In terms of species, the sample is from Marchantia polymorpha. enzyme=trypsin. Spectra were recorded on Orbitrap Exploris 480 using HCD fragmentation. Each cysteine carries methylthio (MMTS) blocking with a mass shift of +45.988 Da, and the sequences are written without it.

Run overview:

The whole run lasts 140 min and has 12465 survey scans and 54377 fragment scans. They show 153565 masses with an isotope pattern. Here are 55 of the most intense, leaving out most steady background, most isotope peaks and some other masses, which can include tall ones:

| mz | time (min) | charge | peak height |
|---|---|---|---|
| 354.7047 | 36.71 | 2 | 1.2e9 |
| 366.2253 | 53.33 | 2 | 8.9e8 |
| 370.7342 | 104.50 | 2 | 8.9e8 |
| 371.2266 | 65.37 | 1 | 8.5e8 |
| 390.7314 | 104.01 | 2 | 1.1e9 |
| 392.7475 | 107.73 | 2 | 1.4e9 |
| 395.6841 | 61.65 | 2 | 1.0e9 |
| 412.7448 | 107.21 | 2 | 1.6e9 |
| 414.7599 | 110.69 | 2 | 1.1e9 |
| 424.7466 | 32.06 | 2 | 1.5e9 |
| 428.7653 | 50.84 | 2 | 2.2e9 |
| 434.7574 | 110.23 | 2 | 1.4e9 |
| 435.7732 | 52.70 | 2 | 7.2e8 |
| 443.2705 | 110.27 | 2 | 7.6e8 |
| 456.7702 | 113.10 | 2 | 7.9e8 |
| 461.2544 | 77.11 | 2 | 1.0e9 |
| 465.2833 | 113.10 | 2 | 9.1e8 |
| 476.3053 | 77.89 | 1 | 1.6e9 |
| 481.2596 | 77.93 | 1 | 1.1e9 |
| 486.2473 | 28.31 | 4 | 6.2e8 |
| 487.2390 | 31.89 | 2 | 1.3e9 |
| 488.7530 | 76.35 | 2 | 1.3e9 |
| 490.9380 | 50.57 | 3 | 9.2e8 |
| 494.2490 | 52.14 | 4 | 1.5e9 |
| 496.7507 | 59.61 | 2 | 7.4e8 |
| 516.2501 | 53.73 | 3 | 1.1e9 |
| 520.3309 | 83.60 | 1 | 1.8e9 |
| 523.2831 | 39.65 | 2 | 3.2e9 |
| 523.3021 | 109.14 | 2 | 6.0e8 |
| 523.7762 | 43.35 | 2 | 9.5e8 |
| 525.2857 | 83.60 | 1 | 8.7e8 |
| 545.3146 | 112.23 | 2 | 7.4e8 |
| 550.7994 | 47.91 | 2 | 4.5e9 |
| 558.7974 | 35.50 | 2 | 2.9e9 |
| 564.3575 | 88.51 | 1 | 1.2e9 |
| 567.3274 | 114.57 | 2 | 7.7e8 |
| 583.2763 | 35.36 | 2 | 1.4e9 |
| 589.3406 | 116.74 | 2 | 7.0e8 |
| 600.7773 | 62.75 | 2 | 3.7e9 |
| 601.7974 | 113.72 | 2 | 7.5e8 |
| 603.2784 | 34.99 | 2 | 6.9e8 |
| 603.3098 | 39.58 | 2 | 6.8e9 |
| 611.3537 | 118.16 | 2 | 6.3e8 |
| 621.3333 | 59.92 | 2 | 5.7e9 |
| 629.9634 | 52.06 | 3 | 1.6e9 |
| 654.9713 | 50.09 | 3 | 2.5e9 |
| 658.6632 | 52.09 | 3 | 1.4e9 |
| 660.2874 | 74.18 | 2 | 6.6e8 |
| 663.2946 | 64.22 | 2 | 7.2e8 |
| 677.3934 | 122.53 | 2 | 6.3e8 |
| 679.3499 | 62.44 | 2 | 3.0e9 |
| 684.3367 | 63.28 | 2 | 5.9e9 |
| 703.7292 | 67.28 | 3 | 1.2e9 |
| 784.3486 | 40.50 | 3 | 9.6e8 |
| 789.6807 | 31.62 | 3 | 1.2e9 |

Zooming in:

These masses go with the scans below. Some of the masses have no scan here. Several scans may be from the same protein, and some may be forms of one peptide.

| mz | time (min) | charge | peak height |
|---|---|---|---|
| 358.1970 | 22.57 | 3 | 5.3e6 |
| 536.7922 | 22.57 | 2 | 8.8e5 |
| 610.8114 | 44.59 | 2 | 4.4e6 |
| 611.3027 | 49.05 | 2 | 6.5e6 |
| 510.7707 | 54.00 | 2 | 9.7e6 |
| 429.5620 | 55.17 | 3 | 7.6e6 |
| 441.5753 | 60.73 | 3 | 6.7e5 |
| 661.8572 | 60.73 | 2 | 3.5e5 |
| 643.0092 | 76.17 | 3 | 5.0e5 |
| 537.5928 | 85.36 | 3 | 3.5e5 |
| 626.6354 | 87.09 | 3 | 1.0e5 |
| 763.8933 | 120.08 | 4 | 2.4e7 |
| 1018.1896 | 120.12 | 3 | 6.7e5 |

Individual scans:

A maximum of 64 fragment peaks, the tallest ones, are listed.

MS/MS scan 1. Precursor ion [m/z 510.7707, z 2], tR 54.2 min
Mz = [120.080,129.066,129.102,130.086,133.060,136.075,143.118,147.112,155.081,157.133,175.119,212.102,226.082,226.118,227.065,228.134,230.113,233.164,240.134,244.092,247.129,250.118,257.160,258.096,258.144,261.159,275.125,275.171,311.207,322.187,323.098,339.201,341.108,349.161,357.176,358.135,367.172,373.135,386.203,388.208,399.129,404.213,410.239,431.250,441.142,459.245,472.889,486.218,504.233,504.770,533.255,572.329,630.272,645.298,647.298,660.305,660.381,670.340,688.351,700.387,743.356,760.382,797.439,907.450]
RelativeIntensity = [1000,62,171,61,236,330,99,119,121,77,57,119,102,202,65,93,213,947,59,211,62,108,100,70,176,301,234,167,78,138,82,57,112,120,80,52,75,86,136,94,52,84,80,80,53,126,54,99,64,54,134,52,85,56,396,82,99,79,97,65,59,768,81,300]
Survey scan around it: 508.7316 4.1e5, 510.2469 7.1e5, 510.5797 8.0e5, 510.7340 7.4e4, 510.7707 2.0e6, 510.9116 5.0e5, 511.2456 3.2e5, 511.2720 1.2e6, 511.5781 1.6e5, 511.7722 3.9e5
Explained peaks: 147.112 y1 | 275.171 y2 | 404.213 y3 | 533.255 y4 | 647.298 y5 | 760.382 y6 | 907.450 y7 | 261.159 b2 | 129.102 y1-H2O | 130.086 y1-NH3 | 257.160 y2-H2O | 258.144 y2-NH3 | 386.203 y3-H2O | 630.272 y5-NH3 | 743.356 y6-NH3 | 233.164 a2 | 226.082 int. NE-H2O | 228.134 int. LN | 244.092 int. NE | 357.176 int. LNE | 373.135 int. NEE | 486.218 int. LNEE | 120.080 imm(F)
Best hit: LFLNEEQK
Posterior probability: 99%
Other candidates: n/a
From: Phosphoinositide phospholipase C (AXG93_1293s1010, A0A176WG03)

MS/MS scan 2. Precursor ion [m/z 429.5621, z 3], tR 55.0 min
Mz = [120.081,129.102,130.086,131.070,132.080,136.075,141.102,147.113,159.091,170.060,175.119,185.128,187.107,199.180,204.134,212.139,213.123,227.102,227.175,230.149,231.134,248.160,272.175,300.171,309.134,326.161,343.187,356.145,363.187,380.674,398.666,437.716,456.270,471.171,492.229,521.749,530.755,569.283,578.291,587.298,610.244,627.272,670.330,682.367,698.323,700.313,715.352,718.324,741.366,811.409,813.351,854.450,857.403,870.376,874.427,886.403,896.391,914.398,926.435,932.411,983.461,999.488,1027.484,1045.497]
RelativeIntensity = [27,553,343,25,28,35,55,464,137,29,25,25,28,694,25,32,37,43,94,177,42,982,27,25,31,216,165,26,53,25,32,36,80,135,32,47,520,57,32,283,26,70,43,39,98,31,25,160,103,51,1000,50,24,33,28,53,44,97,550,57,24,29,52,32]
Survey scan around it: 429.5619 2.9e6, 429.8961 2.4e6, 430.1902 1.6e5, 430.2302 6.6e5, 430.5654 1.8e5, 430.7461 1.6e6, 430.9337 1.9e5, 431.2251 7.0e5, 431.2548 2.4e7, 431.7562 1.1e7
Explained peaks: 147.113 y1 | 248.160 y2 | 363.187 y3 | 492.229 y4 | 718.324 y6 | 874.427 y7 | 437.716 y7^2 | 530.755 y8^2 | 587.298 y9^2 | 227.175 b2 | 129.102 y1-H2O | 130.086 y1-NH3 | 230.149 y2-H2O | 231.134 y2-NH3 | 700.313 y6-H2O | 857.403 y7-NH3 | 521.749 y8-H2O^2 | 578.291 y9-H2O^2 | 199.180 a2 | 227.102 int. PE | 272.175 int. LW-CO | 300.171 int. LW | 343.187 int. WR | 356.145 int. PEE | 456.270 int. LWR | 471.171 int. PEED | 569.283 int. WRPE | 159.091 imm(W)
Best hit: LLWRPEEDTK
Posterior probability: 99%
Other candidates: n/a
From: Phosphoinositide phospholipase C (AXG93_1293s1010, A0A176WG03)

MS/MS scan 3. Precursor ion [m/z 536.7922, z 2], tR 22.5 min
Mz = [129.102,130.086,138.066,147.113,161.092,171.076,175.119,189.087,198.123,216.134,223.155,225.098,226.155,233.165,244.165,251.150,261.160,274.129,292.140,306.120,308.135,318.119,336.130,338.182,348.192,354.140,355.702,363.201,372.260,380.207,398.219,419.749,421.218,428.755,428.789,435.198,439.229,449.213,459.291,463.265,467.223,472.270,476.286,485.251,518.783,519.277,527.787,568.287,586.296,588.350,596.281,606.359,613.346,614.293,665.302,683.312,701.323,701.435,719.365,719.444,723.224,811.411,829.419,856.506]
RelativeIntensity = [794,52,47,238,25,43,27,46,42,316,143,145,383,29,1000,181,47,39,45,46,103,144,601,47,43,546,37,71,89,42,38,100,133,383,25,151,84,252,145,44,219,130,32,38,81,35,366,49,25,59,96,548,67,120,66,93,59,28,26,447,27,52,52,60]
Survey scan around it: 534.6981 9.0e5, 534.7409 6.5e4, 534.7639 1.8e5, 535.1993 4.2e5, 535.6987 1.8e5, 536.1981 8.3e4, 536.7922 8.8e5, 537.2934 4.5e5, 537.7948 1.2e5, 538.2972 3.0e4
Explained peaks: 147.113 y1 | 244.165 y2 | 372.260 y3 | 459.291 y4 | 606.359 y5 | 719.444 y6 | 856.506 y7 | 428.755 y7^2 | 472.270 y8^2 | 354.140 b3 | 467.223 b4 | 614.293 b5 | 701.323 b6 | 829.419 b7 | 129.102 y1-H2O | 130.086 y1-NH3 | 226.155 y2-H2O | 588.350 y5-H2O | 701.435 y6-H2O | 419.749 y7-H2O^2 | 463.265 y8-H2O^2 | 336.130 b3-H2O | 449.213 b4-H2O | 596.281 b5-H2O | 683.312 b6-H2O | 811.411 b7-H2O | 189.087 a2 | 439.229 a4 | 586.296 a5 | 527.787 precursor-H2O^2 | 198.123 int. SK-H2O | 216.134 int. SK | 223.155 int. HL-CO | 225.098 int. SH | 233.165 int. LF-CO | 251.150 int. HL | 261.160 int. LF | 338.182 int. SHL | 348.192 int. LFS | 363.201 int. FSK | 398.219 int. HLF | 476.286 int. LFSK | 485.251 int. SHLF
Best hit: ESHLFSKPK
Posterior probability: 99%
Other candidates: n/a
From: Phosphoinositide phospholipase C (AXG93_1293s1010, A0A176WG03)

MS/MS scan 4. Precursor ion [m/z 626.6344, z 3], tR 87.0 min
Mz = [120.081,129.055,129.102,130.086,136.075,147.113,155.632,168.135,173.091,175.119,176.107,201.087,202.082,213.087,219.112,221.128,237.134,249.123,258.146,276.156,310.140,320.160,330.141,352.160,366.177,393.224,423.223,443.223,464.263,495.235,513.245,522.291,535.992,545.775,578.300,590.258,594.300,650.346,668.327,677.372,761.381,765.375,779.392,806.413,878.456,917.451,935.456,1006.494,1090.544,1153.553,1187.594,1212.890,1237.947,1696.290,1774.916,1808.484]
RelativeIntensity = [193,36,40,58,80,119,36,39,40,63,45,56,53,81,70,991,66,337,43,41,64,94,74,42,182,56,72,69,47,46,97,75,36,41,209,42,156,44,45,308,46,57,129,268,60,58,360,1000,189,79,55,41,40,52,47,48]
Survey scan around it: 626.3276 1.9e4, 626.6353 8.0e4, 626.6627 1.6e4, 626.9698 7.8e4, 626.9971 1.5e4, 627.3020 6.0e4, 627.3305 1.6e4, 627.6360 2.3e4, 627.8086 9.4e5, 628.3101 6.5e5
Explained peaks: 147.113 y1 | 276.156 y2 | 423.223 y3 | 522.291 y4 | 650.346 y5 | 779.392 y6 | 878.456 y7 | 1090.544 y9 | 545.775 y9^2 | 1187.594 y10 | 594.300 y10^2 | 202.082 b2 | 330.141 b3 | 443.223 b4 | 590.258 b5 | 129.102 y1-H2O | 130.086 y1-NH3 | 258.146 y2-H2O | 761.381 y6-H2O | 310.140 int. PPD | 668.327 int. PDVEQV | 120.081 imm(F)
Best hit: SNQLM(+15.99)TPPDVEQVFEK
Posterior probability: 99%
Other candidates: n/a
From: Phosphoinositide phospholipase C (AXG93_1293s1010, A0A176WG03)

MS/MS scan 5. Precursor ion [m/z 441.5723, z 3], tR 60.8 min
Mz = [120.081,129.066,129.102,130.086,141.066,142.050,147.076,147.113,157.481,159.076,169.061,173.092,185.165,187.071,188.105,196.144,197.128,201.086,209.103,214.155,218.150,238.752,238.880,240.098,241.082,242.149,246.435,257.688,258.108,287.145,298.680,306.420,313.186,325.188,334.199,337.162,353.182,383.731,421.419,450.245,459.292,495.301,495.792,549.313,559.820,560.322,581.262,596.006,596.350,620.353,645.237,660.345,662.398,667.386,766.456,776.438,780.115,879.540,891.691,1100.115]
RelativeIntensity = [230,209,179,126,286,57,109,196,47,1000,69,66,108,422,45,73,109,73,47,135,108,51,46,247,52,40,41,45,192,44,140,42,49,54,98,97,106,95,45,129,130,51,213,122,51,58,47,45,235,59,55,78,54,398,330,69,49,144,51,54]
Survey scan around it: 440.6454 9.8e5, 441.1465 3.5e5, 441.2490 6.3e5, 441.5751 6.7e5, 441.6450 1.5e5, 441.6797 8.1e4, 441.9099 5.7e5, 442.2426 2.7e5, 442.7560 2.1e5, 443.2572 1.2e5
Explained peaks: 147.113 y1 | 218.150 y2 | 459.292 y4 | 596.350 y5 | 298.680 y5^2 | 667.386 y6 | 334.199 y6^2 | 766.456 y7 | 383.731 y7^2 | 879.540 y8 | 187.071 b2 | 129.102 y1-H2O | 130.086 y1-NH3 | 495.792 y9-NH3^2 | 559.820 y10-H2O^2 | 169.061 b2-H2O | 159.076 a2 | 173.092 int. AE-CO | 201.086 int. AE | 209.103 int. AH | 214.155 int. QI-CO | 240.098 int. EQ-H2O | 242.149 int. QI | 258.108 int. EQ | 313.186 int. QLA | 337.162 int. AHQ | 450.245 int. AHQL | 560.322 y10-H2O^2+i
Best hit: DAEQIVAHQLAK
Posterior probability: 99%
Other candidates: n/a
From: Phosphoinositide phospholipase C (AXG93_1293s1010, A0A176WG03)

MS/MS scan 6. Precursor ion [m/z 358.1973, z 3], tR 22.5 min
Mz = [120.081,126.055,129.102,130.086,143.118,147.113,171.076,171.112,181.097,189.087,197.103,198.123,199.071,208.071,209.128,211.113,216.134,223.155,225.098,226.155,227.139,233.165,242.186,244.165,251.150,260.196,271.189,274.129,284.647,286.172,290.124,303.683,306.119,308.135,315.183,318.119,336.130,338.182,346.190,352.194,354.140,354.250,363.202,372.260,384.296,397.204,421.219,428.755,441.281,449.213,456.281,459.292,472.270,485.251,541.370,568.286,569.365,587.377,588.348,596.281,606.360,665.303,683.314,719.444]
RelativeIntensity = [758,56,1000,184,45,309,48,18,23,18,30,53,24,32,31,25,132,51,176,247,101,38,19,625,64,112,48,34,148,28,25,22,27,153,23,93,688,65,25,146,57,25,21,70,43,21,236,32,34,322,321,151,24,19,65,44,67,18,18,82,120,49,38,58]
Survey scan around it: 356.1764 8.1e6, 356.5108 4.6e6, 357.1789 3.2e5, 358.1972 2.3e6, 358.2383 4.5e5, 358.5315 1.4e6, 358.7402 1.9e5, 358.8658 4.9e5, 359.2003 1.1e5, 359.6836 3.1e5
Same neutral mass as scan 3, at another charge and at about the same time. Recurring here: that scan's y1, y2, y3, y4, y5, y6, y7^2 and y8^2.
Explained peaks: 147.113 y1 | 244.165 y2 | 372.260 y3 | 459.292 y4 | 606.360 y5 | 303.683 y5^2 | 719.444 y6 | 428.755 y7^2 | 286.172 y7^3 | 472.270 y8^2 | 315.183 y8^3 | 354.140 b3 | 129.102 y1-H2O | 130.086 y1-NH3 | 226.155 y2-H2O | 227.139 y2-NH3 | 354.250 y3-H2O | 441.281 y4-H2O | 588.348 y5-H2O | 199.071 b2-H2O | 336.130 b3-H2O | 449.213 b4-H2O | 596.281 b5-H2O | 683.314 b6-H2O | 189.087 a2 | 352.194 precursor-H2O^3 | 197.103 int. SH-CO | 198.123 int. SK-H2O | 216.134 int. SK | 223.155 int. HL-CO | 225.098 int. SH | 251.150 int. HL | 338.182 int. SHL | 363.202 int. FSK | 485.251 int. SHLF | 120.081 imm(F)
Best hit: ESHLFSKPK
Posterior probability: 99%
Other candidates: n/a
From: Phosphoinositide phospholipase C (AXG93_1293s1010, A0A176WG03)

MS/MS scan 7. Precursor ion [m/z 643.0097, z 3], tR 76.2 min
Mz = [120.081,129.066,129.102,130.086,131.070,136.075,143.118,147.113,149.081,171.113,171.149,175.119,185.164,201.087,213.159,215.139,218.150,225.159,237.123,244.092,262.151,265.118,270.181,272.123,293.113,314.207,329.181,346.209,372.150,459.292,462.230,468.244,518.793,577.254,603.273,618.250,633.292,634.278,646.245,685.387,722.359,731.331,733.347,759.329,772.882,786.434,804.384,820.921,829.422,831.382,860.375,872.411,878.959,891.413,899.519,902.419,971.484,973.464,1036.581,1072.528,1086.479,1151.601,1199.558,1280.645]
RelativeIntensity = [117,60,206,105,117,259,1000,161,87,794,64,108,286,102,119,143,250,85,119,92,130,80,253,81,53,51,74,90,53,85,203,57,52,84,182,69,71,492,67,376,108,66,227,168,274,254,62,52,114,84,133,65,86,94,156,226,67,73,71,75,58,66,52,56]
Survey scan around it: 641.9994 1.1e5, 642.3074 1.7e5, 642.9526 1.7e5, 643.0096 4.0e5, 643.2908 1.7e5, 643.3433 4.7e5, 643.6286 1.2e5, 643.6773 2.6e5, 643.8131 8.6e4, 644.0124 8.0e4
Explained peaks: 147.113 y1 | 218.150 y2 | 346.209 y3 | 459.292 y4 | 685.387 y6 | 786.434 y7 | 899.519 y8 | 1036.581 y9 | 518.793 y9^2 | 1151.601 y10 | 1280.645 y11 | 722.359 y12^2 | 772.882 y13^2 | 829.422 y14^2 | 878.959 y15^2 | 171.113 b2 | 270.181 b3 | 129.102 y1-H2O | 130.086 y1-NH3 | 329.181 y3-NH3 | 143.118 a2 | 185.164 int. VI-CO | 213.159 int. VI | 215.139 int. IT | 237.123 int. TY-CO | 265.118 int. TY | 293.113 int. YE | 314.207 int. VIT | 468.244 int. PELQ | 136.075 imm(Y)
Best hit: AVVITYEDHLTPELQAK
Posterior probability: 99%
Other candidates: n/a
From: Phosphoinositide phospholipase C (AXG93_1293s1010, A0A176WG03)

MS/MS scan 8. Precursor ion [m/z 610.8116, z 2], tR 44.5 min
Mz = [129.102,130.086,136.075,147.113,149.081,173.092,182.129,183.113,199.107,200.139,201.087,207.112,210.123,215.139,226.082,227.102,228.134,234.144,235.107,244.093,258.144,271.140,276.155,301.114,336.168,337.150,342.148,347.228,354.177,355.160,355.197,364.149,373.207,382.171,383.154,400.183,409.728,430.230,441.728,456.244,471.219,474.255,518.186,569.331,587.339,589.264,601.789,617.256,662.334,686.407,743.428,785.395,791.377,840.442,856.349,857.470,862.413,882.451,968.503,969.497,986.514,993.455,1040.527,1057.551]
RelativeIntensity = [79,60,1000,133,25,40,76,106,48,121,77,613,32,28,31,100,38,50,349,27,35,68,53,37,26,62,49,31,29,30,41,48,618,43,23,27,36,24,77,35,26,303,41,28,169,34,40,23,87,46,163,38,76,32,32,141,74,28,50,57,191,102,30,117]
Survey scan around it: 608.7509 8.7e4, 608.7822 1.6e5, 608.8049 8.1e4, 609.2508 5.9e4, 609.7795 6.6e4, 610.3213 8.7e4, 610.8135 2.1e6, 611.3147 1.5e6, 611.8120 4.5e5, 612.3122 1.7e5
Explained peaks: 147.113 y1 | 276.155 y2 | 373.207 y3 | 474.255 y4 | 587.339 y5 | 686.407 y6 | 743.428 y7 | 857.470 y8 | 986.514 y9 | 1057.551 y10 | 235.107 b2 | 364.149 b3 | 129.102 y1-H2O | 130.086 y1-NH3 | 258.144 y2-H2O | 355.197 y3-H2O | 456.244 y4-H2O | 569.331 y5-H2O | 840.442 y8-NH3 | 968.503 y9-H2O | 1040.527 y10-NH3 | 518.186 b5-NH3 | 617.256 b6-NH3 | 207.112 a2 | 173.092 int. AE-CO | 199.107 int. TP | 201.087 int. AE | 215.139 int. IT | 226.082 int. EN-H2O | 227.102 int. PE | 244.093 int. EN | 271.140 int. NGV | 301.114 int. ENG | 400.183 int. ENGV | 136.075 imm(Y)
Best hit: YAENGVITPEK
Posterior probability: 99%
Other candidates: n/a
From: Phosphoinositide phospholipase C (AXG93_1293s1010, A0A176WG03)
Another precursor seems to contribute: QVMAEGEELSK, 2+, precursor 610.79. Ions: 228.134 b2 | 234.144 y2 | 347.228 y3 | 662.334 y6 | 791.377 y7 | 862.413 y8 | 993.455 y9

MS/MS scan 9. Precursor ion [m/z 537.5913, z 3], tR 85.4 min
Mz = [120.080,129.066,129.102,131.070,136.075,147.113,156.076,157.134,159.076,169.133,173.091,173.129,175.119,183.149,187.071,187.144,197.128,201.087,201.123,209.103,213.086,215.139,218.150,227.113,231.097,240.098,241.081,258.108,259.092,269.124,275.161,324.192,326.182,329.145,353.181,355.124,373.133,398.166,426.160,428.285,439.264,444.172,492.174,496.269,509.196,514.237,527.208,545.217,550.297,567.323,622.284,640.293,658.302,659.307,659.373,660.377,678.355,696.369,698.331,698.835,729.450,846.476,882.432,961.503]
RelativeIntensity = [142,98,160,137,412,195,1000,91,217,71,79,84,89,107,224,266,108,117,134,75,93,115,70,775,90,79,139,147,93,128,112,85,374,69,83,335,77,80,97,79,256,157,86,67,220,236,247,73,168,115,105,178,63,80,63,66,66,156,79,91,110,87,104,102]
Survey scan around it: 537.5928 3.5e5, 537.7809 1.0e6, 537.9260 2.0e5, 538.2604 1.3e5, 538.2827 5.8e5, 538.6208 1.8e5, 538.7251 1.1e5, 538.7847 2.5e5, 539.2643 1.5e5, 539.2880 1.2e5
Explained peaks: 156.076 y1 | 227.113 y2 | 326.182 y3 | 439.264 y4 | 567.323 y5 | 696.369 y6 | 882.432 y8 | 259.092 b2 | 373.133 b3 | 444.172 b4 | 545.217 b5 | 658.302 b6 | 209.103 y2-H2O | 550.297 y5-NH3 | 678.355 y6-H2O | 241.081 b2-H2O | 355.124 b3-H2O | 426.160 b4-H2O | 527.208 b5-H2O | 640.293 b6-H2O | 231.097 a2 | 159.076 int. AD-CO | 173.091 int. AT | 187.071 int. AD | 187.144 int. TL-CO | 197.128 int. TL-H2O | 201.087 int. AE | 215.139 int. TL | 240.098 int. EQ-H2O | 258.108 int. EQ | 329.145 int. AEQ
Best hit: EENATLADAEQIVAH
Posterior probability: 99%
Other candidates: n/a
From: Phosphoinositide phospholipase C (AXG93_1293s1010, A0A176WG03)

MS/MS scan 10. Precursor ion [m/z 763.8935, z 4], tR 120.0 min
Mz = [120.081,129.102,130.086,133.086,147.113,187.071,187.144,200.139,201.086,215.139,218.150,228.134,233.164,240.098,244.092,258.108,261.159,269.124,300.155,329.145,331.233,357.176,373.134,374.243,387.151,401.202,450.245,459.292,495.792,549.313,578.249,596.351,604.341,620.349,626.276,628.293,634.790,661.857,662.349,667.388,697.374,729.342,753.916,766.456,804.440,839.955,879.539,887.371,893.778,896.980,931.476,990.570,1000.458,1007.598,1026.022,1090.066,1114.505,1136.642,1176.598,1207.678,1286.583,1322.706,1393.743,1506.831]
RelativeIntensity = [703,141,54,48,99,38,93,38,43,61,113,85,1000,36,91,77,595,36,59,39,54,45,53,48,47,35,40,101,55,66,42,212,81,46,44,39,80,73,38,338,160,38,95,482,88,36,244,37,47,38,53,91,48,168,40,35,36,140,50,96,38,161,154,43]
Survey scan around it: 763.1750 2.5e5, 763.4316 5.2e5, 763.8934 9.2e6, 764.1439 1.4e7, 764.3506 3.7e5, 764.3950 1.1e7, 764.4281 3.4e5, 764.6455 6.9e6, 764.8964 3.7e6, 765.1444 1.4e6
Relative to scan 5, this peptide measures about 1729.85 Da heavier. The peaks in common include scan 5's y1, y2, y4, y5, y6, y7 and y8.
Explained peaks: 147.113 y1 | 218.150 y2 | 331.233 y3 | 459.292 y4 | 596.351 y5 | 667.388 y6 | 766.456 y7 | 879.539 y8 | 1007.598 y9 | 1136.642 y10 | 1207.678 y11 | 604.341 y11^2 | 1322.706 y12 | 661.857 y12^2 | 1393.743 y13 | 697.374 y13^2 | 1506.831 y14 | 753.916 y14^2 | 804.440 y15^2 | 839.955 y16^2 | 896.980 y17^2 | 1026.022 y19^2 | 1090.066 y20^2 | 893.778 y24^3 | 931.476 y25^3 | 261.159 b2 | 374.243 b3 | 129.102 y1-H2O | 130.086 y1-NH3 | 200.139 y2-H2O | 990.570 y9-NH3 | 495.792 y9-NH3^2 | 729.342 b6-NH3 | 233.164 a2 | 187.071 int. AD | 187.144 int. TL-CO | 201.086 int. AE | 215.139 int. TL | 228.134 int. LN | 240.098 int. EQ-H2O | 244.092 int. NE | 258.108 int. EQ | 300.155 int. LAD | 329.145 int. AEQ | 357.176 int. LNE | 373.134 int. NEE | 387.151 int. EEQ | 401.202 int. TLAD | 450.245 int. AHQL | 120.081 imm(F)
Best hit: LFLNEEQKEENATLADAEQIVAHQLAK
Posterior probability: 99%
Other candidates: n/a
From: Phosphoinositide phospholipase C (AXG93_1293s1010, A0A176WG03)

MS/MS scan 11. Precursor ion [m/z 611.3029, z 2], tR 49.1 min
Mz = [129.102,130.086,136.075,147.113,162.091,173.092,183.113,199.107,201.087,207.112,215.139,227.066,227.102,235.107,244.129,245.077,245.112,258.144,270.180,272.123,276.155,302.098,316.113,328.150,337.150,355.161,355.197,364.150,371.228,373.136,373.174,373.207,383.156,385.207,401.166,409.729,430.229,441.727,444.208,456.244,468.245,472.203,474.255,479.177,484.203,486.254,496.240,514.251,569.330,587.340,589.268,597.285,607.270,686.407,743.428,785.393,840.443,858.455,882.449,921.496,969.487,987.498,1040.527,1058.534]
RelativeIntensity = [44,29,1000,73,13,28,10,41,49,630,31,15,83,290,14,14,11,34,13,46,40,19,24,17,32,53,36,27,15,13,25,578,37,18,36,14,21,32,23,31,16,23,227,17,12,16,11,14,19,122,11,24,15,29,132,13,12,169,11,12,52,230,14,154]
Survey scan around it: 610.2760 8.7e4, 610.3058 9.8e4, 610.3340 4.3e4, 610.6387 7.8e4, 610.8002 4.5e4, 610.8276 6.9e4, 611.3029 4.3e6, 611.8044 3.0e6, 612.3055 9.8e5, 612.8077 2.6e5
Relative to scan 8, this peptide measures about 0.98 Da heavier. Shared peaks include that scan's b3, y1, y2, y3, y4, y5, y6 and y7. Moved by the same mass: that scan's y8 to 858.455, y9 to 987.498, y10 to 1058.534.
Explained peaks: 147.113 y1 | 276.155 y2 | 373.207 y3 | 474.255 y4 | 587.340 y5 | 686.407 y6 | 743.428 y7 | 858.455 y8 | 987.498 y9 | 1058.534 y10 | 235.107 b2 | 364.150 b3 | 479.177 b4 | 129.102 y1-H2O | 130.086 y1-NH3 | 258.144 y2-H2O | 355.197 y3-H2O | 456.244 y4-H2O | 569.330 y5-H2O | 840.443 y8-H2O | 969.487 y9-H2O | 1040.527 y10-H2O | 207.112 a2 | 173.092 int. AE-CO | 199.107 int. TP | 201.087 int. AE | 215.139 int. IT | 227.066 int. EN(+0.98)-H2O | 227.102 int. PE | 245.077 int. EN(+0.98) | 270.180 int. GVI | 272.123 int. N(+0.98)GV | 302.098 int. EN(+0.98)G | 316.113 int. AEN(+0.98) | 328.150 int. TPE | 371.228 int. GVIT | 373.136 int. AEN(+0.98)G | 385.207 int. N(+0.98)GVI | 401.166 int. EN(+0.98)GV | 136.075 imm(Y)
Best hit: YAEN(+0.98)GVITPEK
Posterior probability: 99%
Other candidates: n/a
From: Phosphoinositide phospholipase C (AXG93_1293s1010, A0A176WG03)

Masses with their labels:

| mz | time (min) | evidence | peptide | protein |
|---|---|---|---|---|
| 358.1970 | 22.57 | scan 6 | ESHLFSKPK | Phosphoinositide phospholipase C (A0A176WG03) |
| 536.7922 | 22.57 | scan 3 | ESHLFSKPK | Phosphoinositide phospholipase C (A0A176WG03) |
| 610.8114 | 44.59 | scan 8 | YAENGVITPEK | Phosphoinositide phospholipase C (A0A176WG03) |
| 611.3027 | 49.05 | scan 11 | YAEN(+0.98)GVITPEK | Phosphoinositide phospholipase C (A0A176WG03) |
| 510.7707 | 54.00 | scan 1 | LFLNEEQK | Phosphoinositide phospholipase C (A0A176WG03) |
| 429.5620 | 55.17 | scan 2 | LLWRPEEDTK | Phosphoinositide phospholipase C (A0A176WG03) |
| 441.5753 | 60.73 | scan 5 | DAEQIVAHQLAK | Phosphoinositide phospholipase C (A0A176WG03) |
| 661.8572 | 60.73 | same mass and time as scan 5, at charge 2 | DAEQIVAHQLAK | Phosphoinositide phospholipase C (A0A176WG03) |
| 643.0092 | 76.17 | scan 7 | AVVITYEDHLTPELQAK | Phosphoinositide phospholipase C (A0A176WG03) |
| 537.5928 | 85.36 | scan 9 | EENATLADAEQIVAH | Phosphoinositide phospholipase C (A0A176WG03) |
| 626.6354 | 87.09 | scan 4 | SNQLM(+15.99)TPPDVEQVFEK | Phosphoinositide phospholipase C (A0A176WG03) |
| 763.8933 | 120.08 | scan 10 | LFLNEEQKEENATLADAEQIVAHQLAK | Phosphoinositide phospholipase C (A0A176WG03) |
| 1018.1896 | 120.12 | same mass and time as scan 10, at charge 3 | LFLNEEQKEENATLADAEQIVAHQLAK | Phosphoinositide phospholipase C (A0A176WG03) |

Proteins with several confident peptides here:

- Scans 1, 2, 3, 4, 5, 6, 7, 8, 9, 10 and 11: 9 peptides of Phosphoinositide phospholipase C (AXG93_1293s1010, A0A176WG03). These scans cover residues 25-51, 54-89, 205-221 and 233-242 of its 661 residues.